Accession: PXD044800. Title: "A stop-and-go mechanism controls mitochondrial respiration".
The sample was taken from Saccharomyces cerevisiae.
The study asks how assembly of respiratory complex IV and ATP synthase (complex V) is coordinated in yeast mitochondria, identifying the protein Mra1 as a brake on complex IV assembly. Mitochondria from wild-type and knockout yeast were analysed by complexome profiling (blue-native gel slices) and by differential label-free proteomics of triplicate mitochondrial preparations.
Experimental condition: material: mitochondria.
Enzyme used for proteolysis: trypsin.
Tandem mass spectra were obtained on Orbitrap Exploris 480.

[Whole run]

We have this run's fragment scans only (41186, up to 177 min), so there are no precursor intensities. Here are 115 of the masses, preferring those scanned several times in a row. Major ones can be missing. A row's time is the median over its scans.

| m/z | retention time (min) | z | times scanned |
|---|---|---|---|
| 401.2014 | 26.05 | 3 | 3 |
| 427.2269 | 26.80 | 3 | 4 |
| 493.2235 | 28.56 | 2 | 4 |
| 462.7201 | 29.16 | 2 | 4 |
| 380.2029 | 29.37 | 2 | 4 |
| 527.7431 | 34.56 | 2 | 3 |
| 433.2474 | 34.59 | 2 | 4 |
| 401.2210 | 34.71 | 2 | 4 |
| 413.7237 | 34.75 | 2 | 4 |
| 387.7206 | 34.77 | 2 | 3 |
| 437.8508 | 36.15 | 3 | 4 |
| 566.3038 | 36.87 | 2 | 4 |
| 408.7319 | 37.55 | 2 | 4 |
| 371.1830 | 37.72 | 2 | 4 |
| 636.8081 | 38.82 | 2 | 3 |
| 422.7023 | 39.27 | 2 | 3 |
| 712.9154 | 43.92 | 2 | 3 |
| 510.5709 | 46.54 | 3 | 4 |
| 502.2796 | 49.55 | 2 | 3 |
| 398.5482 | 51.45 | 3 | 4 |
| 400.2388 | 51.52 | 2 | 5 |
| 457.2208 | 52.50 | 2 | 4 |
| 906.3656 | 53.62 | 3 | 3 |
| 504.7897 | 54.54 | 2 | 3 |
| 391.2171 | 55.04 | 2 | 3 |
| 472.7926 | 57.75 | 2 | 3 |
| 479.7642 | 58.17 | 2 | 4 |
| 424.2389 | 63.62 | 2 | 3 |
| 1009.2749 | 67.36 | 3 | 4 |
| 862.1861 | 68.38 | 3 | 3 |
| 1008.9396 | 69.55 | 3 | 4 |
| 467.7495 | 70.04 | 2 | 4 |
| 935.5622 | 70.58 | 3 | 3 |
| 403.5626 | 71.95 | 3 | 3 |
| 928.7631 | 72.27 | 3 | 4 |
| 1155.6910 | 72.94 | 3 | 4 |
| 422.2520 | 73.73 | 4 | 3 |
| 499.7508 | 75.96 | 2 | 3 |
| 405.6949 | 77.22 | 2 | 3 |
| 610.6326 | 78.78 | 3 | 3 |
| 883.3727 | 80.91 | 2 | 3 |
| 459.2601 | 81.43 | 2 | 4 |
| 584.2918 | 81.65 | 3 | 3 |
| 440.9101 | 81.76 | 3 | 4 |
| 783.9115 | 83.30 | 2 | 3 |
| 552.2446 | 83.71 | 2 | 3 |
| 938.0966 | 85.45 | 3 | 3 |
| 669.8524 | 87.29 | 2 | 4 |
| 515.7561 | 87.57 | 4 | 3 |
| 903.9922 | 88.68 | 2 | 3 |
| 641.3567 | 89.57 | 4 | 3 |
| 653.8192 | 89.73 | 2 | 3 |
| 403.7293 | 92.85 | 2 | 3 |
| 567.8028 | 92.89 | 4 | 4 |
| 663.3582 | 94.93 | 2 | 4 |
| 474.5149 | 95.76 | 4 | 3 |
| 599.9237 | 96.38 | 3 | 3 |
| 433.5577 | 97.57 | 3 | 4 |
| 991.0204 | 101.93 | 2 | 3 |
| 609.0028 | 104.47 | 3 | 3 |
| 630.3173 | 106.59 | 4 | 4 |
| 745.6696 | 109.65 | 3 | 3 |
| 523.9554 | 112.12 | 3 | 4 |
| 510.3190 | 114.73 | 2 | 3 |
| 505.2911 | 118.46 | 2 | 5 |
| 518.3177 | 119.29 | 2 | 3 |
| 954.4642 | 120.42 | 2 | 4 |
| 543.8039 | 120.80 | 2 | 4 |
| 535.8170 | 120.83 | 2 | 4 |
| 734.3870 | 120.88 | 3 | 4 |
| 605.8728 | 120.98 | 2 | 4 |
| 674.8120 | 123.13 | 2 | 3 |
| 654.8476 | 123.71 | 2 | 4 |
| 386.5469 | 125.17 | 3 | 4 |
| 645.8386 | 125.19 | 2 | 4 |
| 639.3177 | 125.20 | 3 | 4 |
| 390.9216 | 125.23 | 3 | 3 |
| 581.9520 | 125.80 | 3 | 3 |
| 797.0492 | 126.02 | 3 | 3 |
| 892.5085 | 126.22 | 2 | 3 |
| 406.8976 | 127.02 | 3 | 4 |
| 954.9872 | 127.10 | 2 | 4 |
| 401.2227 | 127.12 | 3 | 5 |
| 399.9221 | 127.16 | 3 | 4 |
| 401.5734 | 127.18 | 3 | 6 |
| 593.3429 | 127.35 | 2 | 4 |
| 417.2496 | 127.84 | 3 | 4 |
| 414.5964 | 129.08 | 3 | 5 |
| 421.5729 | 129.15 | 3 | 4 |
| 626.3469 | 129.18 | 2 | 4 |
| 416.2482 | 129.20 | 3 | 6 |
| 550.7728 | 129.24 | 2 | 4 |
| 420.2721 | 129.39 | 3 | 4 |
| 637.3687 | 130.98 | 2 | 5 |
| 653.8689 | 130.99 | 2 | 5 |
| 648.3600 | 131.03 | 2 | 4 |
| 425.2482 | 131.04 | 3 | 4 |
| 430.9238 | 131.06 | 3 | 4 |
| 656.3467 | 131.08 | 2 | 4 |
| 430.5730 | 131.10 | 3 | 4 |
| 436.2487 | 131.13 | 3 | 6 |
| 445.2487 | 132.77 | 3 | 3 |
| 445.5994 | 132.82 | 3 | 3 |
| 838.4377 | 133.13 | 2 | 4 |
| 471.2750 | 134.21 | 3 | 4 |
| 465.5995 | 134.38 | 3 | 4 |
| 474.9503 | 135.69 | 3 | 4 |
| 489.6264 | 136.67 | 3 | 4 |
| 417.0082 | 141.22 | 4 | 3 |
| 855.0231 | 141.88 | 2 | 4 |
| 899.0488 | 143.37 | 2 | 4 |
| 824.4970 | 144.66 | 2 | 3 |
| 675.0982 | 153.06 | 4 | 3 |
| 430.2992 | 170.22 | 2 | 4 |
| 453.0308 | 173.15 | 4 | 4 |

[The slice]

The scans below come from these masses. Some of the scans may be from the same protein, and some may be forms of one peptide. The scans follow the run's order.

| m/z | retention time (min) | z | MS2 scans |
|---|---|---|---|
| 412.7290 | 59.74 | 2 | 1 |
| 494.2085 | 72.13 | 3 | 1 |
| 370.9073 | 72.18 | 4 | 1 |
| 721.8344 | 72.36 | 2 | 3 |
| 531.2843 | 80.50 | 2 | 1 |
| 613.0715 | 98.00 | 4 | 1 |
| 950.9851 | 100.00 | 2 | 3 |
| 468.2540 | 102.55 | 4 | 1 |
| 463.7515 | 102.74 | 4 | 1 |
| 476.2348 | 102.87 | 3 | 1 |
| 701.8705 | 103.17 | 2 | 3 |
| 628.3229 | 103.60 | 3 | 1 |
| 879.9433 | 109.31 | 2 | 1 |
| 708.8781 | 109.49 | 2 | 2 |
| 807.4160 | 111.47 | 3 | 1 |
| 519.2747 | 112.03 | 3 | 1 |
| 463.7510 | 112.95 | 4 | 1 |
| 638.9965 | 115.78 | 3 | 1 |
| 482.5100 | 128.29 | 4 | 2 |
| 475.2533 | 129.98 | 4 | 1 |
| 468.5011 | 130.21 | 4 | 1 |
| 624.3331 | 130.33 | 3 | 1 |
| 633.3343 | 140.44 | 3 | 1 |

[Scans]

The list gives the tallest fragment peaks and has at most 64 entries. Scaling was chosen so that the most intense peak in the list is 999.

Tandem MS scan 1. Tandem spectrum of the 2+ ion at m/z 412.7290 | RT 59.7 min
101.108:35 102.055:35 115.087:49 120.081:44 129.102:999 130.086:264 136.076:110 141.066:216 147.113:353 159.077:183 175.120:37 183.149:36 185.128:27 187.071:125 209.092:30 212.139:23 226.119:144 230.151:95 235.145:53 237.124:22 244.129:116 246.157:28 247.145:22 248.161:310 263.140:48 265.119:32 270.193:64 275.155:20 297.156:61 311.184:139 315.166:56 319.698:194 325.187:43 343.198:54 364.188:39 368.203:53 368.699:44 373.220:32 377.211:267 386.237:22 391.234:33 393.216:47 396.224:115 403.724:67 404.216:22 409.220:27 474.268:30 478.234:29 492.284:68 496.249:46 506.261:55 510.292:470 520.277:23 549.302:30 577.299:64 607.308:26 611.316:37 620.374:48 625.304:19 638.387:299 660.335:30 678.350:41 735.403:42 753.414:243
Top hit: ADKVYTK 98%
Peak labels: [(101.108, "imm K"), (129.102, "y(1)-18"), (130.086, "y(1)-17"), (136.076, "imm Y"), (147.113, "y(1)"), (159.077, "a(2)"), (187.071, "b(2)"), (230.151, "y(2)-18"), (235.145, "int. VY-28"), (237.124, "int. YT-28"), (244.129, "int. DK"), (248.161, "y(2)"), (263.140, "int. VY"), (265.119, "int. YT"), (297.156, "b(3)-18"), (311.184, "y(5)-17^2+"), (315.166, "b(3)"), (319.698, "y(5)^2+"), (343.198, "int. DKV"), (364.188, "int. VYT"), (368.203, "y(6)-18^2+"), (368.699, "y(6)-17^2+"), (377.211, "y(6)^2+"), (391.234, "int. KVY"), (393.216, "y(3)-18"), (396.224, "b(4)-18"), (403.724, "precursor-18^2+"), (404.216, "precursor-17^2+"), (492.284, "y(4)-18"), (506.261, "int. DKVY"), (510.292, "y(4)"), (549.302, "a(5)"), (577.299, "b(5)"), (620.374, "y(5)-18"), (638.387, "y(5)"), (660.335, "b(6)-18"), (678.350, "b(6)"), (735.403, "y(6)-18"), (753.414, "y(6)")]

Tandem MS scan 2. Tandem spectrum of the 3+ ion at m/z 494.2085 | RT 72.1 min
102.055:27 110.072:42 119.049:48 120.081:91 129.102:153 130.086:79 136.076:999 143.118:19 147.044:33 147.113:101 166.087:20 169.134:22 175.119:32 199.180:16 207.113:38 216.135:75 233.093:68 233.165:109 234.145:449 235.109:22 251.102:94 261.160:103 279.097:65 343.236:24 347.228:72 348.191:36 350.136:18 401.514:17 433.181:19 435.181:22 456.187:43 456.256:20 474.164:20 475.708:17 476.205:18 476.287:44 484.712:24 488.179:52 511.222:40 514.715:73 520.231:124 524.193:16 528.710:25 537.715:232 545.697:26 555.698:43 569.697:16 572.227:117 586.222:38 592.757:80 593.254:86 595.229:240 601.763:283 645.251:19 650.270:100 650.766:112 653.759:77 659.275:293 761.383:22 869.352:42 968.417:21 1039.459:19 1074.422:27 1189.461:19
Top hit: YDYAVAEQC[+57.0215]PVK plus a calcium ion in place of two protons (+37.947 Da), site not determined 90%
Peak labels: [(129.102, "y(1)-18"), (130.086, "y(1)-17"), (136.076, "imm Y"), (147.113, "y(1)"), (207.113, "int. YA-28"), (235.109, "int. YA"), (251.102, "a(2)"), (279.097, "b(2)"), (343.236, "y(3)"), (350.136, "int. DYA"), (401.514, "y(10)^3+"), (435.181, "y(7)^2+"), (475.708, "y(8)-18^2+"), (476.205, "y(8)-17^2+"), (484.712, "y(8)^2+"), (511.222, "y(9)-18^2+"), (520.231, "y(9)^2+"), (592.757, "y(10)-18^2+"), (593.254, "y(10)-17^2+"), (601.763, "y(10)^2+"), (650.270, "y(11)-18^2+"), (650.766, "y(11)-17^2+"), (659.275, "y(11)^2+"), (869.352, "y(7)"), (968.417, "y(8)"), (1039.459, "y(9)")]

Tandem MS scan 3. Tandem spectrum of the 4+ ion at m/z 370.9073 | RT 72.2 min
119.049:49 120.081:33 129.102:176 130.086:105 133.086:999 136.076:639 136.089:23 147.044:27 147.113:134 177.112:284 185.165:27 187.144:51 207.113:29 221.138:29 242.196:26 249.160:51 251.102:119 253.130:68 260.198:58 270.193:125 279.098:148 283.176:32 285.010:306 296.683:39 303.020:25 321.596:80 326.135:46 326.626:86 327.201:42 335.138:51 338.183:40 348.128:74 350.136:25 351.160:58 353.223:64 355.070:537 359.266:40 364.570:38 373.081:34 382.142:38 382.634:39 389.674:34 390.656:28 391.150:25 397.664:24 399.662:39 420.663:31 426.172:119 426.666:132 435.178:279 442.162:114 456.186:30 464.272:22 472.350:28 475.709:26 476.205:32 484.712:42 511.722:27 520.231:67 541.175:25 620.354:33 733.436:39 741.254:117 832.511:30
Same neutral mass as scan 2, at another charge and at about the same time. Recurring here: scan 2's b(2), y(1), y(7)^2+, y(8)^2+ and y(9)^2+.
Top hit: YDYAVAEQC[+57.0215]PVK with a calcium ion in place of two protons (+37.947 Da) (unlocalised) 90%
Peak labels: [(129.102, "y(1)-18"), (130.086, "y(1)-17"), (136.076, "imm Y"), (147.113, "y(1)"), (251.102, "a(2)"), (279.098, "b(2)"), (350.136, "int. DYA"), (390.656, "y(6)-18^2+"), (391.150, "y(6)-17^2+"), (399.662, "y(6)^2+"), (426.172, "y(7)-18^2+"), (426.666, "y(7)-17^2+"), (435.178, "y(7)^2+"), (442.162, "b(3)"), (475.709, "y(8)-18^2+"), (476.205, "y(8)-17^2+"), (484.712, "y(8)^2+"), (511.722, "y(9)-17^2+"), (520.231, "y(9)^2+")]

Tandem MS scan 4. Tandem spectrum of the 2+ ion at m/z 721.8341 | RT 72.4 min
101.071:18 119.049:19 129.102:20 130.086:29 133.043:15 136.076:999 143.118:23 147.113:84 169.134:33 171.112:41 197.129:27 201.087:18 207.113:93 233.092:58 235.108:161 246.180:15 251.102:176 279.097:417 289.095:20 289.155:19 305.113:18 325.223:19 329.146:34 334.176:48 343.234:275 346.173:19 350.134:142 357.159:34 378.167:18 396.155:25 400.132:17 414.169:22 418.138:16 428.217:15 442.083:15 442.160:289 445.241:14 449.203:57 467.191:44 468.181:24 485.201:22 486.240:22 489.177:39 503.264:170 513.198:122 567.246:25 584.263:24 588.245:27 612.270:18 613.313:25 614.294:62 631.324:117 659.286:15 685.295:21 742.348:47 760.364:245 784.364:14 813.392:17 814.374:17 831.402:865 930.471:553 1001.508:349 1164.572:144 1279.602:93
Relative to scan 3, the neutral mass is about 37.95 Da lighter. Recurring here: that scan's b(2), b(3) and y(1).
Top hit: YDYAVAEQC[+57.0215]PVK 99%
Peak labels: [(101.071, "imm Q"), (129.102, "y(1)-18"), (130.086, "y(1)-17"), (133.043, "imm C(cam)"), (136.076, "imm Y"), (143.118, "int. AV-28"), (147.113, "y(1)"), (169.134, "int. PV-28"), (171.112, "int. AV"), (197.129, "int. PV"), (201.087, "int. AE"), (207.113, "int. YA-28"), (235.108, "int. YA"), (246.180, "y(2)"), (251.102, "a(2)"), (279.097, "b(2)"), (289.095, "int. QC[+57.0215]"), (325.223, "y(3)-18"), (329.146, "int. AEQ"), (334.176, "int. YAV"), (343.234, "y(3)"), (350.134, "int. DYA"), (357.159, "int. C[+57.0215]PV"), (414.169, "a(3)"), (418.138, "int. EQC[+57.0215]"), (428.217, "int. VAEQ"), (442.160, "b(3)"), (449.203, "int. DYAV"), (485.201, "a(4)"), (486.240, "y(4)-17"), (489.177, "int. AEQC[+57.0215]"), (503.264, "y(4)"), (513.198, "b(4)"), (612.270, "b(5)"), (614.294, "y(5)-17"), (631.324, "y(5)"), (742.348, "y(6)-18"), (760.364, "y(6)"), (813.392, "y(7)-18"), (814.374, "y(7)-17"), (831.402, "y(7)"), (930.471, "y(8)"), (1001.508, "y(9)"), (1164.572, "y(10)"), (1279.602, "y(11)")]

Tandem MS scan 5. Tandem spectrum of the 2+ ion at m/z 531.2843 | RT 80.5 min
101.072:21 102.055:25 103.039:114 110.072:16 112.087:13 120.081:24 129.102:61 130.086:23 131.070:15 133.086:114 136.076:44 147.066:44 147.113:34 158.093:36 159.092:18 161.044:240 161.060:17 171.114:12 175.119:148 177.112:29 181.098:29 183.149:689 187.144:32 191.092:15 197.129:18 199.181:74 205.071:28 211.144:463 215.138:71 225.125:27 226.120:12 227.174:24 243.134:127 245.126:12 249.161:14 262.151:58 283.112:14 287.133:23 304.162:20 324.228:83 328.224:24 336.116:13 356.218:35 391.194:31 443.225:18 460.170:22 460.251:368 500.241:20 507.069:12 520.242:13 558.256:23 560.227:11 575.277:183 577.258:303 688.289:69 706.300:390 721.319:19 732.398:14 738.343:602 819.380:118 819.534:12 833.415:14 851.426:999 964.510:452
Top hit: PLLYDGVER 99%
Peak labels: [(102.055, "imm E"), (112.087, "imm R-17"), (136.076, "imm Y"), (158.093, "y(1)-17"), (175.119, "y(1)"), (183.149, "a(2)"), (199.181, "int. LL-28"), (211.144, "b(2)"), (227.174, "int. LL"), (287.133, "y(2)-17"), (304.162, "y(2)"), (324.228, "b(3)"), (336.116, "int. YDG"), (443.225, "y(4)-17"), (460.251, "y(4)"), (558.256, "y(5)-17"), (575.277, "y(5)"), (721.319, "y(6)-17"), (738.343, "y(6)"), (833.415, "y(7)-18"), (851.426, "y(7)"), (964.510, "y(8)")]

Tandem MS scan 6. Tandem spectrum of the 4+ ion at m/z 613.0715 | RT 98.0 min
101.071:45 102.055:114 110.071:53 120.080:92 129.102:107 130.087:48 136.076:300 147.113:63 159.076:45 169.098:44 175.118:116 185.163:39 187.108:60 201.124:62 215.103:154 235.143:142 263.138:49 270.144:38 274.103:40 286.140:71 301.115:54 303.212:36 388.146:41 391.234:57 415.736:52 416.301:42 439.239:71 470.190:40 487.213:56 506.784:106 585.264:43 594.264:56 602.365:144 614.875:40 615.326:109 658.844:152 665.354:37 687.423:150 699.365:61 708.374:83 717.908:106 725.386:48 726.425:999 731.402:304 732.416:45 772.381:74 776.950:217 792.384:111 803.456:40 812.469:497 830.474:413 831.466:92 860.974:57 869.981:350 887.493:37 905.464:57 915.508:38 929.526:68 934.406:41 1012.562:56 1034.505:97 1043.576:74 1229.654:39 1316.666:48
Top hit: VYTK[+57.0215]ENLEVSGENVVEADLKR 60%; alternatively VYTKE[+57.0215]NLEVSGENVVEADLKR 10%; alternatively something else 30%
Too few site-determining ions to place the modification firmly.
Peak labels (top candidate): [(102.055, "imm E"), (136.076, "imm Y"), (169.098, "int. VS-18"), (175.118, "y(1)"), (187.108, "int. VS"), (235.143, "a(2)"), (263.138, "b(2)"), (274.103, "int. SGE"), (301.115, "int. GEN"), (303.212, "y(2)"), (388.146, "int. SGEN"), (415.736, "y(7)^2+"), (416.301, "y(3)"), (602.365, "y(5)"), (615.326, "y(11)^2+"), (658.844, "y(12)^2+"), (699.365, "y(13)-18^2+"), (708.374, "y(13)^2+"), (731.402, "y(6)"), (792.384, "b(6)"), (812.469, "y(7)-18"), (830.474, "y(7)"), (905.464, "b(7)"), (929.526, "y(8)"), (1034.505, "b(8)"), (1043.576, "y(9)"), (1229.654, "y(11)"), (1316.666, "y(12)")]

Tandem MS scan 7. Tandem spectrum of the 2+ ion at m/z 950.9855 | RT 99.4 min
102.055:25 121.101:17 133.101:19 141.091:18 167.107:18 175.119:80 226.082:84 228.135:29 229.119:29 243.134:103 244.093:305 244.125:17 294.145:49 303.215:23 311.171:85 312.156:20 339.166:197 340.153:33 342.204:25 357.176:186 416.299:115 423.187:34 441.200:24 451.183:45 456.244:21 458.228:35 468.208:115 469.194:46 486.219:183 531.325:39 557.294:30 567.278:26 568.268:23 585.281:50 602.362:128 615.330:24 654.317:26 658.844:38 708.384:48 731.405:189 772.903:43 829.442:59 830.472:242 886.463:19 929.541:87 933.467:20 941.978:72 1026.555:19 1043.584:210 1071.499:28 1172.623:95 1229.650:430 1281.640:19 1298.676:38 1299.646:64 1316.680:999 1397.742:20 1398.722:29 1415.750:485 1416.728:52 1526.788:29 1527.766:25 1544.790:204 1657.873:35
Top hit: ENLEVSGENVVEADLKR 99%
Peak labels: [(102.055, "a(1)"), (175.119, "y(1)"), (226.082, "b(2)-18"), (228.135, "int. NL"), (229.119, "int. EV"), (243.134, "int. LE"), (244.093, "b(2)"), (303.215, "y(2)"), (339.166, "b(3)-18"), (340.153, "b(3)-17"), (342.204, "int. LEV"), (357.176, "b(3)"), (416.299, "y(3)"), (456.244, "int. NLEV"), (458.228, "a(4)"), (468.208, "b(4)-18"), (469.194, "b(4)-17"), (486.219, "b(4)"), (531.325, "y(4)"), (567.278, "b(5)-18"), (602.362, "y(5)"), (615.330, "y(11)^2+"), (658.844, "y(12)^2+"), (708.384, "y(13)^2+"), (731.405, "y(6)"), (772.903, "y(14)^2+"), (829.442, "y(15)^2+"), (830.472, "y(7)"), (886.463, "y(16)^2+"), (929.541, "y(8)"), (941.978, "precursor-18^2+"), (1026.555, "y(9)-17"), (1043.584, "y(9)"), (1071.499, "b(10)"), (1172.623, "y(10)"), (1229.650, "y(11)"), (1298.676, "y(12)-18"), (1299.646, "y(12)-17"), (1316.680, "y(12)"), (1397.742, "y(13)-18"), (1398.722, "y(13)-17"), (1415.750, "y(13)"), (1526.788, "y(14)-18"), (1527.766, "y(14)-17"), (1544.790, "y(14)"), (1657.873, "y(15)")]

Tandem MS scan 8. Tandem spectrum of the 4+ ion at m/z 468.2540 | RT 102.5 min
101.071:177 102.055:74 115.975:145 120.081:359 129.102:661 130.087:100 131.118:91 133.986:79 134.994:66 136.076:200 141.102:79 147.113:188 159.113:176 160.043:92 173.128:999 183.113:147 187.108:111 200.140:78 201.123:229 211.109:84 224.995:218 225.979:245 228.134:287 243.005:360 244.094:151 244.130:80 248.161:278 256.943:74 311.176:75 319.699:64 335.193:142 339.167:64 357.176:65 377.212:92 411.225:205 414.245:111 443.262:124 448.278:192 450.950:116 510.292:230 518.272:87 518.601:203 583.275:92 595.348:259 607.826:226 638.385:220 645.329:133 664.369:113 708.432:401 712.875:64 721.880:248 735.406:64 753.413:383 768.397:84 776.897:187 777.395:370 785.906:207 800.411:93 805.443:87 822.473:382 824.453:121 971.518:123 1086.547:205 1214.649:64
Compared with scan 1, this peptide measures about 1045.54 Da heavier. The peaks in common include that scan's y(1), y(2), y(4), y(5), y(5)^2+, y(6) and y(6)^2+.
Top hit: VSLQDIKDFADKVYTK 99%
Peak labels: [(101.071, "imm Q"), (120.081, "imm F"), (129.102, "y(1)-18"), (130.087, "y(1)-17"), (136.076, "imm Y"), (147.113, "y(1)"), (159.113, "a(2)"), (187.108, "b(2)"), (248.161, "y(2)"), (319.699, "y(5)^2+"), (357.176, "int. LQD"), (377.212, "y(6)^2+"), (411.225, "y(3)"), (510.292, "y(4)"), (607.826, "y(10)^2+"), (638.385, "y(5)"), (664.369, "y(11)^2+"), (712.875, "y(12)-18^2+"), (721.880, "y(12)^2+"), (735.406, "y(6)-18"), (753.413, "y(6)"), (776.897, "y(13)-18^2+"), (777.395, "y(13)-17^2+"), (785.906, "y(13)^2+"), (824.453, "y(7)"), (971.518, "y(8)"), (1086.547, "y(9)"), (1214.649, "y(10)")]

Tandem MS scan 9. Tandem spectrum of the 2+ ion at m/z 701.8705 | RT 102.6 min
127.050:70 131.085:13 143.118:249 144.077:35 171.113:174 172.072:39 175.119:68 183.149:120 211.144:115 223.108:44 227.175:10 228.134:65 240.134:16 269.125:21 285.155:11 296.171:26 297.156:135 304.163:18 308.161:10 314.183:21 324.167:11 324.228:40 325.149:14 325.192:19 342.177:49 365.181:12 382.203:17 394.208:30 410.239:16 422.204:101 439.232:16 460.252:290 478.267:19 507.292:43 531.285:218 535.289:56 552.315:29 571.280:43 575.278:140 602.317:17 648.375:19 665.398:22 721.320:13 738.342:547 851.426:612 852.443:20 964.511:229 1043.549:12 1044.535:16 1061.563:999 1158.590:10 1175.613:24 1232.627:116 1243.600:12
Relative to scan 5, the neutral mass is about 341.17 Da heavier. The peaks in common include that scan's y(1), y(2), y(4), y(5), y(6), y(7) and y(8). Moved by the same mass: scan 5's b(2) to 552.315 (b(6) here), b(3) to 665.398 (b(7) here).
Top hit: GLGNPLLYDGVER 99%
Peak labels: [(143.118, "a(2)"), (144.077, "int. GN-28"), (171.113, "b(2)"), (172.072, "int. GN"), (175.119, "y(1)"), (183.149, "int. PL-28"), (211.144, "int. PL"), (227.175, "int. LL"), (228.134, "b(3)"), (269.125, "int. GNP"), (285.155, "int. LGN"), (304.163, "y(2)"), (314.183, "a(4)"), (324.167, "b(4)-18"), (324.228, "int. PLL"), (325.149, "b(4)-17"), (342.177, "b(4)"), (422.204, "b(5)-17"), (439.232, "b(5)"), (460.252, "y(4)"), (531.285, "y(9)^2+"), (535.289, "b(6)-17"), (552.315, "b(6)"), (575.278, "y(5)"), (602.317, "int. PLLYD"), (648.375, "b(7)-17"), (665.398, "b(7)"), (721.320, "y(6)-17"), (738.342, "y(6)"), (851.426, "y(7)"), (964.511, "y(8)"), (1043.549, "y(9)-18"), (1044.535, "y(9)-17"), (1061.563, "y(9)"), (1158.590, "y(10)-17"), (1175.613, "y(10)"), (1232.627, "y(11)")]

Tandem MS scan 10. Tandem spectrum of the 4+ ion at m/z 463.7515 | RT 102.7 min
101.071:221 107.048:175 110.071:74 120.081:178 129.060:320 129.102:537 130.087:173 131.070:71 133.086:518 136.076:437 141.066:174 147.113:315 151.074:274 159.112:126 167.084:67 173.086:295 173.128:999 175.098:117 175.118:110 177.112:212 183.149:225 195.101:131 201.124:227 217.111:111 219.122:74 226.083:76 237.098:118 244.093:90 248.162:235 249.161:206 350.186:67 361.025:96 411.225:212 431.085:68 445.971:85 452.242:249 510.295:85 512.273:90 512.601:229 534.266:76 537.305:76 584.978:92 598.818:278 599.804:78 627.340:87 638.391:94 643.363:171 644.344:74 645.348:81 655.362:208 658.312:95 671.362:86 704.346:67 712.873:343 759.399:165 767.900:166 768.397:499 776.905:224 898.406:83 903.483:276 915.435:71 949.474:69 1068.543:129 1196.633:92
Top hit: VSLQDIKD[-18.0106]FADKVYTK 45%; alternatively VSLQDIKDFAD[-18.0106]KVYTK 45%; alternatively something else 10%
Too few site-determining ions to place the modification firmly.
Peak labels (top candidate): [(101.071, "imm Q"), (120.081, "imm F"), (129.102, "y(1)-18"), (130.087, "y(1)-17"), (136.076, "imm Y"), (147.113, "y(1)"), (159.112, "a(2)"), (248.162, "y(2)"), (411.225, "y(3)"), (510.295, "y(4)"), (584.978, "y(15)^3+"), (598.818, "y(10)^2+"), (638.391, "y(5)"), (655.362, "y(11)^2+"), (712.873, "y(12)^2+"), (767.900, "y(13)-18^2+"), (768.397, "y(13)-17^2+"), (776.905, "y(13)^2+"), (1068.543, "y(9)"), (1196.633, "y(10)")]

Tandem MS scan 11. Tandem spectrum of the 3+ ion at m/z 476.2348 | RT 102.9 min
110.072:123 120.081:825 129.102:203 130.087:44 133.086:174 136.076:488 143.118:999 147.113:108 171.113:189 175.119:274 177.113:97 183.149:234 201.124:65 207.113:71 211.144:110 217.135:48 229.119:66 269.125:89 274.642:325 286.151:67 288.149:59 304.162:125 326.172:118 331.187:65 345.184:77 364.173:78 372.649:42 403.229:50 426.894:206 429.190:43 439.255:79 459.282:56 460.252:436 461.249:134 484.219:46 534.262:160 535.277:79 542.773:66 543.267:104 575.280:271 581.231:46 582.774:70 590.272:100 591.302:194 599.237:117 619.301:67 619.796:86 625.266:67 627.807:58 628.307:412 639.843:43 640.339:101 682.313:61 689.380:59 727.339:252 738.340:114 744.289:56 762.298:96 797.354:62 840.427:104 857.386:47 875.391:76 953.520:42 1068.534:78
Compared with scan 9, this peptide measures about 23.96 Da heavier. Recurring here: that scan's b(2), y(1), y(2) and y(4). Shifted by that mass, divided by the ion's charge: that scan's y(5) to 599.237, y(6) to 762.298, y(7) to 875.391, y(9)^2+ to 543.267.
Top hit: GLGNPLLYDGVER and an aluminium ion in place of three protons (+23.958 Da), position not fixed by the fragments 90%
Peak labels: [(136.076, "imm Y"), (143.118, "a(2)"), (171.113, "b(2)"), (175.119, "y(1)"), (269.125, "int. GNP"), (286.151, "y(2)-18"), (304.162, "y(2)"), (372.649, "y(6)-18^2+"), (403.229, "y(3)"), (429.190, "y(7)-18^2+"), (460.252, "y(4)"), (534.262, "y(9)-18^2+"), (543.267, "y(9)^2+"), (581.231, "y(5)-18"), (599.237, "y(5)"), (619.796, "y(11)-18^2+"), (744.289, "y(6)-18"), (762.298, "y(6)"), (875.391, "y(7)")]

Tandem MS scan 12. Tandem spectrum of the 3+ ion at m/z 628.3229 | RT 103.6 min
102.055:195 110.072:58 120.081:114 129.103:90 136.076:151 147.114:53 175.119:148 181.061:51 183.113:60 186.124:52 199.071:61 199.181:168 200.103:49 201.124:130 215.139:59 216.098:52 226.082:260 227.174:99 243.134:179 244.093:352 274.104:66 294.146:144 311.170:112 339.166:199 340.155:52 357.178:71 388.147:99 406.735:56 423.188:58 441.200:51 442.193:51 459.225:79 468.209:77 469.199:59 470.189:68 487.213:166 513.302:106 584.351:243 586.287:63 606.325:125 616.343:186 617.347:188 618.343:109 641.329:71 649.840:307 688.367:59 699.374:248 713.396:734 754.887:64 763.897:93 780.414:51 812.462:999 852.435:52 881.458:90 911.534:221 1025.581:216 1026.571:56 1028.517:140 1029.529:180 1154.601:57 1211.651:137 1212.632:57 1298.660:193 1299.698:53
Compared with scan 7, this peptide measures about 18.01 Da lighter. The peaks in common include that scan's b(2), b(3) and y(1). Moved by the same mass: that scan's y(5) to 584.351, y(6) to 713.396, y(7) to 812.462, y(8) to 911.534, y(9) to 1025.581.
Top hit: ENLEVSGENVVEAD[-18.0106]LKR 85%; alternatively something else 15%
Peak labels: [(102.055, "a(1)"), (175.119, "y(1)"), (215.139, "int. LE-28"), (216.098, "a(2)"), (226.082, "b(2)-18"), (243.134, "int. LE"), (244.093, "b(2)"), (274.104, "int. SGE"), (339.166, "b(3)-18"), (340.155, "b(3)-17"), (357.178, "b(3)"), (388.147, "int. SGEN"), (406.735, "y(7)^2+"), (468.209, "b(4)-18"), (469.199, "b(4)-17"), (584.351, "y(5)"), (606.325, "y(11)^2+"), (641.329, "y(12)-17^2+"), (649.840, "y(12)^2+"), (699.374, "y(13)^2+"), (713.396, "y(6)"), (754.887, "y(14)-18^2+"), (763.897, "y(14)^2+"), (812.462, "y(7)"), (911.534, "y(8)"), (1025.581, "y(9)"), (1211.651, "y(11)"), (1298.660, "y(12)")]

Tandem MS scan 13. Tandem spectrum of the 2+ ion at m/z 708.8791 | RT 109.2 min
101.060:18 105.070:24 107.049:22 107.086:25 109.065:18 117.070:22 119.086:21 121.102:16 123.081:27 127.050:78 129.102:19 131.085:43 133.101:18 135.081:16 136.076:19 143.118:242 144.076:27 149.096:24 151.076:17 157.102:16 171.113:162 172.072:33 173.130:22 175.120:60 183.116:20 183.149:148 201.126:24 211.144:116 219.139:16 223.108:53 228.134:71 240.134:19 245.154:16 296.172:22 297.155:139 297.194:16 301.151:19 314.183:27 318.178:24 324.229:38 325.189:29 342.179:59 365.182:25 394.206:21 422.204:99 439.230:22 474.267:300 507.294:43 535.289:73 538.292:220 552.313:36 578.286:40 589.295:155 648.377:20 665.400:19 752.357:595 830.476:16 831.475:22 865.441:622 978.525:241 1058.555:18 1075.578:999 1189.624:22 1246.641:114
Relative to scan 9, this peptide measures about 14.02 Da heavier. The peaks in common include scan 9's b(2), b(3), b(4), b(5), b(6), b(7) and y(1). Shifted by that mass: scan 9's y(2) to 318.178, y(4) to 474.267, y(5) to 589.295, y(6) to 752.357, y(7) to 865.441.
Top hit: GLGNPLLYDGVE[+14.0157]R 90%
Peak labels: [(136.076, "imm Y"), (143.118, "a(2)"), (144.076, "int. GN-28"), (171.113, "b(2)"), (172.072, "int. GN"), (175.120, "y(1)"), (183.149, "int. PL-28"), (211.144, "int. PL"), (228.134, "b(3)"), (301.151, "y(2)-17"), (314.183, "a(4)"), (318.178, "y(2)"), (324.229, "int. PLL"), (325.189, "int. NPL"), (342.179, "b(4)"), (422.204, "b(5)-17"), (439.230, "b(5)"), (474.267, "y(4)"), (535.289, "b(6)-17"), (538.292, "y(9)^2+"), (552.313, "b(6)"), (589.295, "y(5)"), (648.377, "b(7)-17"), (665.400, "b(7)"), (752.357, "y(6)"), (865.441, "y(7)"), (978.525, "y(8)"), (1058.555, "y(9)-17"), (1075.578, "y(9)"), (1189.624, "y(10)"), (1246.641, "y(11)")]

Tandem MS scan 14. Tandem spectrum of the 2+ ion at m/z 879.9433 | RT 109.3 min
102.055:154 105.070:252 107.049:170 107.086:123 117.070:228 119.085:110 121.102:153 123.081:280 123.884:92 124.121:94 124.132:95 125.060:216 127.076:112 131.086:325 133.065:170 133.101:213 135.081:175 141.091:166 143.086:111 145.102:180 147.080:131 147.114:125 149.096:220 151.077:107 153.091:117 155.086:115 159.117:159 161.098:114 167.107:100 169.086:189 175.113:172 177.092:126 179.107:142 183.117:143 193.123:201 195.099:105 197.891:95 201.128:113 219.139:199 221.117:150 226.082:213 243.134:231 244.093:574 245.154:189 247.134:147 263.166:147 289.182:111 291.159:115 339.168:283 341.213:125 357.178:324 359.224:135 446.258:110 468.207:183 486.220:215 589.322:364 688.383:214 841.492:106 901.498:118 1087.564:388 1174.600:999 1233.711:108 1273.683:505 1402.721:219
Relative to scan 7, the neutral mass is about 142.08 Da lighter. The peaks in common include that scan's b(2), b(3) and b(4). Moved by the same mass: scan 7's y(6) to 589.322 (y(5) here), y(7) to 688.383 (y(6) here), y(9) to 901.498 (y(8) here), y(11) to 1087.564 (y(10) here), y(12) to 1174.600 (y(11) here).
Top hit: ENLEVSGENVVE[+14.0157]ADLK 85%; alternatively something else 15%
Peak labels: [(102.055, "a(1)"), (147.114, "y(1)"), (226.082, "b(2)-18"), (243.134, "int. LE"), (244.093, "b(2)"), (339.168, "b(3)-18"), (357.178, "b(3)"), (446.258, "y(4)"), (468.207, "b(4)-18"), (486.220, "b(4)"), (589.322, "y(5)"), (688.383, "y(6)"), (901.498, "y(8)"), (1087.564, "y(10)"), (1174.600, "y(11)"), (1273.683, "y(12)"), (1402.721, "y(13)")]

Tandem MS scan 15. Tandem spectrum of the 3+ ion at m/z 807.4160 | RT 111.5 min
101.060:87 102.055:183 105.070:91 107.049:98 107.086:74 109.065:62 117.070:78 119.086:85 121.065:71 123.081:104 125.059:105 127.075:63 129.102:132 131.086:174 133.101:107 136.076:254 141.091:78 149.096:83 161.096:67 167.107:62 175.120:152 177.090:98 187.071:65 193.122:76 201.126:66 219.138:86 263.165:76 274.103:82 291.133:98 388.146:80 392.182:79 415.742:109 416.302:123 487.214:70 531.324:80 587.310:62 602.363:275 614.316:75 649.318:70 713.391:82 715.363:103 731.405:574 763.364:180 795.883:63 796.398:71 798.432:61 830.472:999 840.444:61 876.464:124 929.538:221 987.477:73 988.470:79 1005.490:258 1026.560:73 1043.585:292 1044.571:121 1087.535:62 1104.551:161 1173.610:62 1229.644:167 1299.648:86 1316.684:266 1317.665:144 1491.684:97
Against scan 7, this peptide measures about 519.27 Da heavier. Recurring here: scan 7's y(4), y(5), y(6), y(7), y(8), y(9), y(11) and y(12). Moved by the same mass: scan 7's b(2) to 763.364 (b(6) here), b(4) to 1005.490 (b(8) here).
Top hit: [+27.9949]-VYTKENLEVSGENVVEADLKR 90%
Peak labels: [(102.055, "imm E"), (136.076, "imm Y"), (175.120, "y(1)"), (187.071, "int. GE"), (274.103, "int. SGE"), (291.133, "b(2)"), (388.146, "int. SGEN"), (392.182, "b(3)"), (415.742, "y(7)^2+"), (416.302, "y(3)"), (531.324, "y(4)"), (602.363, "y(5)"), (649.318, "b(5)"), (713.391, "y(6)-18"), (731.405, "y(6)"), (763.364, "b(6)"), (795.883, "b(14)^2+"), (830.472, "y(7)"), (929.538, "y(8)"), (987.477, "b(8)-18"), (988.470, "b(8)-17"), (1005.490, "b(8)"), (1026.560, "y(9)-17"), (1043.585, "y(9)"), (1087.535, "b(9)-17"), (1104.551, "b(9)"), (1229.644, "y(11)"), (1299.648, "y(12)-17"), (1316.684, "y(12)"), (1491.684, "b(13)")]

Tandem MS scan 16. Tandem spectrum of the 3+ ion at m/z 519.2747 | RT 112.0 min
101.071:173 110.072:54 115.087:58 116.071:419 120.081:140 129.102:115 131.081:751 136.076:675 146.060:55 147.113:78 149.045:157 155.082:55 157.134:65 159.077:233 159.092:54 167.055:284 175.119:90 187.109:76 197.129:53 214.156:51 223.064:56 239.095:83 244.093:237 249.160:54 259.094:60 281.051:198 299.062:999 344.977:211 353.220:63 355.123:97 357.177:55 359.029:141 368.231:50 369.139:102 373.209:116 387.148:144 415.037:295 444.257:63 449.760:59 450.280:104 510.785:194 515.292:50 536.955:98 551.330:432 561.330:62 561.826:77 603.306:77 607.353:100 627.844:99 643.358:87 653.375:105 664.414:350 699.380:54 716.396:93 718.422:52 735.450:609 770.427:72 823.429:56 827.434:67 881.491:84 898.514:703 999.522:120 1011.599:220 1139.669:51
Top hit: SAE[+14.0157]DQLYAITFRK 85%; alternatively something else 15%
Peak labels: [(101.071, "imm Q"), (120.081, "imm F"), (129.102, "y(1)-18"), (131.081, "a(2)"), (136.076, "imm Y"), (147.113, "y(1)"), (159.077, "b(2)"), (244.093, "int. DQ"), (259.094, "int. E[+14.0157]D"), (357.177, "int. DQL"), (368.231, "y(6)^2+"), (369.139, "int. E[+14.0157]DQ-18"), (387.148, "int. E[+14.0157]DQ"), (449.760, "y(7)^2+"), (450.280, "y(3)"), (551.330, "y(4)"), (561.330, "y(9)-18^2+"), (627.844, "y(10)^2+"), (664.414, "y(5)"), (699.380, "y(11)^2+"), (718.422, "y(6)-17"), (735.450, "y(6)"), (881.491, "y(7)-17"), (898.514, "y(7)"), (1011.599, "y(8)")]

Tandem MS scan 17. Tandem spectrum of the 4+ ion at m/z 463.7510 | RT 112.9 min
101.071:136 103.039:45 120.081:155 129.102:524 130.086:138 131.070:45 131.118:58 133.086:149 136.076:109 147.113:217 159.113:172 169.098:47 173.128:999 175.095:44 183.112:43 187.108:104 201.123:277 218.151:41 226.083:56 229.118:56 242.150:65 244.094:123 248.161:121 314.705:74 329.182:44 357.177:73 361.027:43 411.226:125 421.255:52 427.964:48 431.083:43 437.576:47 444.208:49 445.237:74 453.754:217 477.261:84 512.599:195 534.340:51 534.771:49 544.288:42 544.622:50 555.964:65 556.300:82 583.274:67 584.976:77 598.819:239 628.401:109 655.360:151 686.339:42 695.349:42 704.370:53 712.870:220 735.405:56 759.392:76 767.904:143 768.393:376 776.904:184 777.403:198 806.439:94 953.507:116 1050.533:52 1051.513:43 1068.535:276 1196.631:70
Against scan 8, the neutral mass is about 18.01 Da lighter. The peaks in common include that scan's b(2), y(1), y(2) and y(3). Moved by the same mass: that scan's y(6) to 735.405, y(7) to 806.439, y(8) to 953.507, y(9) to 1068.535, y(10) to 1196.631.
Top hit: VSLQDIKDFAD[-18.0106]KVYTK 85%; alternatively something else 15%
Peak labels: [(101.071, "imm Q"), (120.081, "imm F"), (129.102, "y(1)-18"), (130.086, "y(1)-17"), (136.076, "imm Y"), (147.113, "y(1)"), (159.113, "a(2)"), (169.098, "b(2)-18"), (173.128, "int. SL-28"), (183.112, "int. SL-18"), (187.108, "b(2)"), (201.123, "int. SL"), (229.118, "int. DI"), (242.150, "int. LQ"), (244.094, "int. QD"), (248.161, "y(2)"), (329.182, "int. SLQ"), (357.177, "int. LQD"), (411.226, "y(3)"), (444.208, "int. SLQD"), (477.261, "y(8)^2+"), (534.771, "y(9)^2+"), (555.964, "y(14)^3+"), (556.300, "y(14)^3+ isotope"), (584.976, "y(15)^3+"), (598.819, "y(10)^2+"), (655.360, "y(11)^2+"), (712.870, "y(12)^2+"), (735.405, "y(6)"), (767.904, "y(13)-18^2+"), (768.393, "y(13)-17^2+"), (776.904, "y(13)^2+"), (777.403, "y(13)^2+ isotope"), (806.439, "y(7)"), (953.507, "y(8)"), (1050.533, "y(9)-18"), (1051.513, "y(9)-17"), (1068.535, "y(9)"), (1196.631, "y(10)")]

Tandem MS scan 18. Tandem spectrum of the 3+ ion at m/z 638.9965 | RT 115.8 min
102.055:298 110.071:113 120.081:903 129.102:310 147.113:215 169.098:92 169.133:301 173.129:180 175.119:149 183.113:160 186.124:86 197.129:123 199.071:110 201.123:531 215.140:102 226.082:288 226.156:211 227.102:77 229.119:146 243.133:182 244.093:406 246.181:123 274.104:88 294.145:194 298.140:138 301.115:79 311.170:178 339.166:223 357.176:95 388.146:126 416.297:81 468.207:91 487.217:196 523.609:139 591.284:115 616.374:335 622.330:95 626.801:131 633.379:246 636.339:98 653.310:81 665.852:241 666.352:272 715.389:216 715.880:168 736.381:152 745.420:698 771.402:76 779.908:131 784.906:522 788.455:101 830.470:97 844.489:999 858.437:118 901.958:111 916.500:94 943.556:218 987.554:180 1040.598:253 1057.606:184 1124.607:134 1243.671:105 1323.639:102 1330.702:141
Top hit: unknown

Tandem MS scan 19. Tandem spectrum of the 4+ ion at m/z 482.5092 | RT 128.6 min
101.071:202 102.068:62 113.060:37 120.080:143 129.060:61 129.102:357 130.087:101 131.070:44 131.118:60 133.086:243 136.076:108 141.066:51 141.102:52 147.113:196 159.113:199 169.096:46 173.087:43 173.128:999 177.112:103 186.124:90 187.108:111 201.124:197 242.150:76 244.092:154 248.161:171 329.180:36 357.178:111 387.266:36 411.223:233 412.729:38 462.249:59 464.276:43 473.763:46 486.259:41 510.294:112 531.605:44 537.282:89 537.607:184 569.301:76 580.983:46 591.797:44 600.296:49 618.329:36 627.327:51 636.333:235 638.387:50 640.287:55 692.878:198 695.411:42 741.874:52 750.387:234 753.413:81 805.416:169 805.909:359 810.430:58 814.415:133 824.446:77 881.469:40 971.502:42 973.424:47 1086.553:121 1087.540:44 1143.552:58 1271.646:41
Relative to scan 8, this peptide measures about 57.02 Da heavier. The peaks in common include scan 8's y(2), y(3), y(4), y(5), y(6), y(7), y(8) and y(9). Moved by the same mass, divided by the ion's charge: scan 8's y(10) to 1271.646, y(10)^2+ to 636.333, y(11)^2+ to 692.878, y(12)^2+ to 750.387, y(13)^2+ to 814.415.
Top hit: VSLQDIK[+57.0215]DFADKVYTK 65%; alternatively VSLQDIKD[+57.0215]FADKVYTK 10%; alternatively something else 25%
Too few site-determining ions to place the modification firmly.
Peak labels (top candidate): [(101.071, "imm Q"), (120.080, "imm F"), (129.102, "y(1)-18"), (130.087, "y(1)-17"), (136.076, "imm Y"), (147.113, "y(1)"), (159.113, "a(2)"), (169.096, "b(2)-18"), (173.128, "int. SL-28"), (187.108, "b(2)"), (201.124, "int. SL"), (242.150, "int. LQ"), (244.092, "int. QD"), (248.161, "y(2)"), (329.180, "int. SLQ"), (357.178, "int. LQD"), (411.223, "y(3)"), (412.729, "y(7)^2+"), (462.249, "y(11)^3+"), (486.259, "y(8)^2+"), (510.294, "y(4)"), (580.983, "y(14)^3+"), (627.327, "y(10)-18^2+"), (636.333, "y(10)^2+"), (638.387, "y(5)"), (692.878, "y(11)^2+"), (741.874, "y(12)-17^2+"), (750.387, "y(12)^2+"), (753.413, "y(6)"), (805.416, "y(13)-18^2+"), (805.909, "y(13)-17^2+"), (814.415, "y(13)^2+"), (824.446, "y(7)"), (971.502, "y(8)"), (1086.553, "y(9)"), (1271.646, "y(10)")]

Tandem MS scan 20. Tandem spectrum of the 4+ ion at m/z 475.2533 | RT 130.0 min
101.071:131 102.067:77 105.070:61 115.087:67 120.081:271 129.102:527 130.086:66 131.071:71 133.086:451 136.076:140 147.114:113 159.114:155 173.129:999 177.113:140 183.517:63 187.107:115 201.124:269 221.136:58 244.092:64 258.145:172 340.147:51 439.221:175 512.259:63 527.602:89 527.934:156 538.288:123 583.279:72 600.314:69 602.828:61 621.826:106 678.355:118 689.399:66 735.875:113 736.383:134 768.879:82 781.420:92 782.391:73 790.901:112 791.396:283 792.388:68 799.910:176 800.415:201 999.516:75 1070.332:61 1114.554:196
Against scan 8, the neutral mass is about 28.00 Da heavier. Shared peaks include that scan's b(2) and y(1). Moved by the same mass: that scan's y(3) to 439.221, y(4) to 538.288, y(6) to 781.420, y(8) to 999.516, y(9) to 1114.554.
Top hit: VSLQDIKDFADKVYT[+27.9949]K 90%
Peak labels: [(101.071, "imm Q"), (120.081, "imm F"), (129.102, "y(1)-18"), (130.086, "y(1)-17"), (136.076, "imm Y"), (147.114, "y(1)"), (159.114, "a(2)"), (187.107, "b(2)"), (258.145, "y(2)-18"), (439.221, "y(3)"), (538.288, "y(4)"), (600.314, "y(15)^3+"), (621.826, "y(10)^2+"), (678.355, "y(11)^2+"), (735.875, "y(12)^2+"), (736.383, "y(12)^2+ isotope"), (781.420, "y(6)"), (790.901, "y(13)-18^2+"), (791.396, "y(13)-17^2+"), (799.910, "y(13)^2+"), (800.415, "y(13)^2+ isotope"), (999.516, "y(8)"), (1114.554, "y(9)")]

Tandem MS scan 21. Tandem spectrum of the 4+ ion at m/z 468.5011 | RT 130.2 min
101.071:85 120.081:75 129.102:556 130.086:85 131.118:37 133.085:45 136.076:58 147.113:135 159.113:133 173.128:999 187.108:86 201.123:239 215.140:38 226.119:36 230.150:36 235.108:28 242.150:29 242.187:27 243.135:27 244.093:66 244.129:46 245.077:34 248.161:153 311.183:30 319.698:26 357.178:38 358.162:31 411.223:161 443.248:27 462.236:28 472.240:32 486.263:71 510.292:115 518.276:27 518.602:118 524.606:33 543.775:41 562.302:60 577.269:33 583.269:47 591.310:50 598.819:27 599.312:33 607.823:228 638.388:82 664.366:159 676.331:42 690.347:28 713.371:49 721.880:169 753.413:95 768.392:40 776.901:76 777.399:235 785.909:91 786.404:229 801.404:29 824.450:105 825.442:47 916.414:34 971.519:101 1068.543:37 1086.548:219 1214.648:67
Relative to scan 8, this peptide measures about 0.99 Da heavier. The peaks in common include scan 8's y(6), y(7), y(8), y(9), y(10), y(10)^2+, y(11)^2+ and y(12)^2+. Shifted by that mass, divided by the ion's charge: that scan's y(13)^2+ to 786.404.
Top hit: VSLQ[+0.9840]DIKDFADKVYTK 80%; alternatively VSLQDIKDFADKVYTK picked at isotope +1 15%
Deamidation and a 13C precursor both add about 1 Da.
Peak labels (top candidate): [(120.081, "imm F"), (129.102, "y(1)-18"), (130.086, "y(1)-17"), (136.076, "imm Y"), (147.113, "y(1)"), (159.113, "a(2)"), (173.128, "int. SL-28"), (187.108, "b(2)"), (201.123, "int. SL"), (215.140, "int. LQ[+0.9840]-28"), (230.150, "y(2)-18"), (242.187, "int. IK"), (243.135, "int. LQ[+0.9840]"), (244.129, "int. KD"), (245.077, "int. Q[+0.9840]D"), (248.161, "y(2)"), (311.183, "y(5)-17^2+"), (319.698, "y(5)^2+"), (358.162, "int. LQ[+0.9840]D"), (411.223, "y(3)"), (443.248, "y(11)^3+"), (462.236, "int. KDFA"), (472.240, "int. DIKD"), (486.263, "y(8)^2+"), (510.292, "y(4)"), (524.606, "y(13)^3+"), (543.775, "y(9)^2+"), (562.302, "y(14)^3+"), (591.310, "y(15)^3+"), (598.819, "y(10)-18^2+"), (599.312, "y(10)-17^2+"), (607.823, "y(10)^2+"), (638.388, "y(5)"), (664.366, "y(11)^2+"), (713.371, "y(12)-17^2+"), (721.880, "y(12)^2+"), (753.413, "y(6)"), (777.399, "y(13)-18^2+"), (786.404, "y(13)^2+"), (824.450, "y(7)"), (971.519, "y(8)"), (1068.543, "y(9)-18"), (1086.548, "y(9)"), (1214.648, "y(10)")]

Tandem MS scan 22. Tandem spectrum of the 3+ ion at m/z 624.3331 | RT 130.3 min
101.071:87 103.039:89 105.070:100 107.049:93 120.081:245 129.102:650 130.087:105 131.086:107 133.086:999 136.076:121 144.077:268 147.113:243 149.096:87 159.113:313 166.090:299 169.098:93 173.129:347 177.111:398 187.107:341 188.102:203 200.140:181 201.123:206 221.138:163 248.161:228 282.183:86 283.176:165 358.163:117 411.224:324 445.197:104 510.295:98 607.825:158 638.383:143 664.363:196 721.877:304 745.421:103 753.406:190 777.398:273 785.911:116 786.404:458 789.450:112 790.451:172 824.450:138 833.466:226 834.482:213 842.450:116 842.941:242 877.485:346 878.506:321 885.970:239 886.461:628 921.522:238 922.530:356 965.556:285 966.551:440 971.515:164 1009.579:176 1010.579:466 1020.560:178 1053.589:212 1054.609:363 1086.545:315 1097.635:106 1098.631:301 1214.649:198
Compared with scan 8, the neutral mass is about 0.99 Da heavier. Recurring here: that scan's y(6), y(7), y(8), y(9), y(10), y(10)^2+, y(11)^2+ and y(12)^2+. Moved by the same mass, divided by the ion's charge: that scan's y(13)^2+ to 786.404.
Top hit: VSLQ[+0.9840]DIKDFADKVYTK 90%; alternatively VSLQDIKDFADKVYTK picked at isotope +1 10%
Deamidation and a 13C precursor both add about 1 Da.
Peak labels (top candidate): [(120.081, "imm F"), (129.102, "y(1)-18"), (130.087, "y(1)-17"), (136.076, "imm Y"), (147.113, "y(1)"), (159.113, "a(2)"), (169.098, "b(2)-18"), (187.107, "b(2)"), (248.161, "y(2)"), (282.183, "b(3)-18"), (358.163, "int. LQ[+0.9840]D"), (411.224, "y(3)"), (510.295, "y(4)"), (607.825, "y(10)^2+"), (638.383, "y(5)"), (664.363, "y(11)^2+"), (721.877, "y(12)^2+"), (753.406, "y(6)"), (777.398, "y(13)-18^2+"), (786.404, "y(13)^2+"), (824.450, "y(7)"), (842.941, "y(14)^2+"), (886.461, "y(15)^2+"), (971.515, "y(8)"), (1086.545, "y(9)"), (1214.649, "y(10)")]

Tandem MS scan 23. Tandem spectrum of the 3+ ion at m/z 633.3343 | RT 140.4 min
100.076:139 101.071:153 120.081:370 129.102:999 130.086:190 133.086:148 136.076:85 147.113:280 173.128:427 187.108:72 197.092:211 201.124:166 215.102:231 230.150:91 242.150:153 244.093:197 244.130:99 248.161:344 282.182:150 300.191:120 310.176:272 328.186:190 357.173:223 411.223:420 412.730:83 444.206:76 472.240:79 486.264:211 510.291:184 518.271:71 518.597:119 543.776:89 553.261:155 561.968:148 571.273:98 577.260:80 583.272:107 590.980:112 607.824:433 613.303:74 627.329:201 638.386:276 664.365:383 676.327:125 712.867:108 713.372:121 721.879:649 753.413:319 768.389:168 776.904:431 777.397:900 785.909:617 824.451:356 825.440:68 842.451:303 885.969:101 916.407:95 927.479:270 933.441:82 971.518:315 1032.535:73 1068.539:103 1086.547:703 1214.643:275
Compared with scan 8, the neutral mass is about 27.99 Da heavier. Recurring here: scan 8's y(7), y(8), y(9), y(10), y(10)^2+, y(11)^2+, y(12)^2+ and y(13)^2+. Shifted by that mass: that scan's b(2) to 215.102.
Top hit: [+27.9949]-VSLQDIKDFADKVYTK 75%; alternatively VS[+27.9949]LQDIKDFADKVYTK 5%; alternatively something else 20%
Too few site-determining ions to place the modification firmly.
Peak labels (top candidate): [(100.076, "a(1)"), (101.071, "imm Q"), (120.081, "imm F"), (129.102, "y(1)-18"), (130.086, "y(1)-17"), (136.076, "imm Y"), (147.113, "y(1)"), (173.128, "int. SL-28"), (187.108, "a(2)"), (197.092, "b(2)-18"), (201.124, "int. SL"), (215.102, "b(2)"), (230.150, "y(2)-18"), (242.150, "int. LQ"), (244.093, "int. QD"), (244.130, "int. KD"), (248.161, "y(2)"), (300.191, "a(3)"), (310.176, "b(3)-18"), (328.186, "b(3)"), (411.223, "y(3)"), (412.730, "y(7)^2+"), (444.206, "int. SLQD"), (472.240, "int. DIKD"), (486.264, "y(8)^2+"), (510.291, "y(4)"), (543.776, "y(9)^2+"), (553.261, "b(5)-18"), (561.968, "y(14)^3+"), (571.273, "b(5)"), (590.980, "y(15)^3+"), (607.824, "y(10)^2+"), (627.329, "precursor-18^3+"), (638.386, "y(5)"), (664.365, "y(11)^2+"), (713.372, "y(12)-17^2+"), (721.879, "y(12)^2+"), (753.413, "y(6)"), (776.904, "y(13)-18^2+"), (777.397, "y(13)-17^2+"), (785.909, "y(13)^2+"), (824.451, "y(7)"), (842.451, "y(14)^2+"), (885.969, "y(15)^2+"), (927.479, "b(8)"), (971.518, "y(8)"), (1068.539, "y(9)-18"), (1086.547, "y(9)"), (1214.643, "y(10)")]

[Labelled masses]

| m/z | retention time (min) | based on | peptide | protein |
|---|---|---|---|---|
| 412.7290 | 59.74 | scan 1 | ADKVYTK | QCR2 |
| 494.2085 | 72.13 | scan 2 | YDYAVAEQC[+57.0215]PVK + a calcium ion in place of two protons (+37.947 Da) (site open) | QCR2 |
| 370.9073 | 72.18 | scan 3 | YDYAVAEQC[+57.0215]PVK and a calcium ion in place of two protons (+37.947 Da), position not fixed by the fragments | QCR2 |
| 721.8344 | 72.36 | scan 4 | YDYAVAEQC[+57.0215]PVK | QCR2 |
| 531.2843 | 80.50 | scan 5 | PLLYDGVER | QCR2 |
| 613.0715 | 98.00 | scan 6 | VYTK[+57.0215]ENLEVSGENVVEADLKR (uncertain) | QCR2, if the peptide is right |
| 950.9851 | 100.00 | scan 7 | ENLEVSGENVVEADLKR | QCR2 |
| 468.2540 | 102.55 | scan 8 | VSLQDIKDFADKVYTK | QCR2 |
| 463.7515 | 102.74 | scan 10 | VSLQDIKD[-18.0106]FADKVYTK (site uncertain) | QCR2 |
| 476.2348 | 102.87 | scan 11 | GLGNPLLYDGVER, carrying an aluminium ion in place of three protons (+23.958 Da) at an undetermined site | QCR2 |
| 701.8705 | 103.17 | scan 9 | GLGNPLLYDGVER | QCR2 |
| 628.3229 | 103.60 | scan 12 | ENLEVSGENVVEAD[-18.0106]LKR | QCR2 |
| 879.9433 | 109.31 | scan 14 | ENLEVSGENVVE[+14.0157]ADLK | QCR2 |
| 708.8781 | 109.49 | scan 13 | GLGNPLLYDGVE[+14.0157]R | QCR2 |
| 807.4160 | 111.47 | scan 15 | [+27.9949]-VYTKENLEVSGENVVEADLKR | QCR2 |
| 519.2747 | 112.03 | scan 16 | SAE[+14.0157]DQLYAITFRK | QCR2 |
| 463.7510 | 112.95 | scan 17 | VSLQDIKDFAD[-18.0106]KVYTK | QCR2 |
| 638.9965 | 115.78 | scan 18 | unassigned | - |
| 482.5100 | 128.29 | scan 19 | VSLQDIK[+57.0215]DFADKVYTK (uncertain) | QCR2, if the peptide is right |
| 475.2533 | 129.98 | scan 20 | VSLQDIKDFADKVYT[+27.9949]K | QCR2 |
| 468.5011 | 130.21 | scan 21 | VSLQ[+0.9840]DIKDFADKVYTK (uncertain) | QCR2 |
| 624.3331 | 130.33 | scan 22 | VSLQ[+0.9840]DIKDFADKVYTK | QCR2 |
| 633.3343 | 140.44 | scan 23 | [+27.9949]-VSLQDIKDFADKVYTK (uncertain) | QCR2, if the peptide is right |

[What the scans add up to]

- Scans 1, 2, 3, 4, 5, 7, 8, 9, 10, 11, 12, 13, 14, 15, 16, 17, 20, 21 and 22: 9 peptides of Cytochrome b-c1 complex subunit 2, mitochondrial (QCR2, P07257). These scans cover residues 129-199 of its 368 residues. Scans 6, 19 and 23 may belong here too.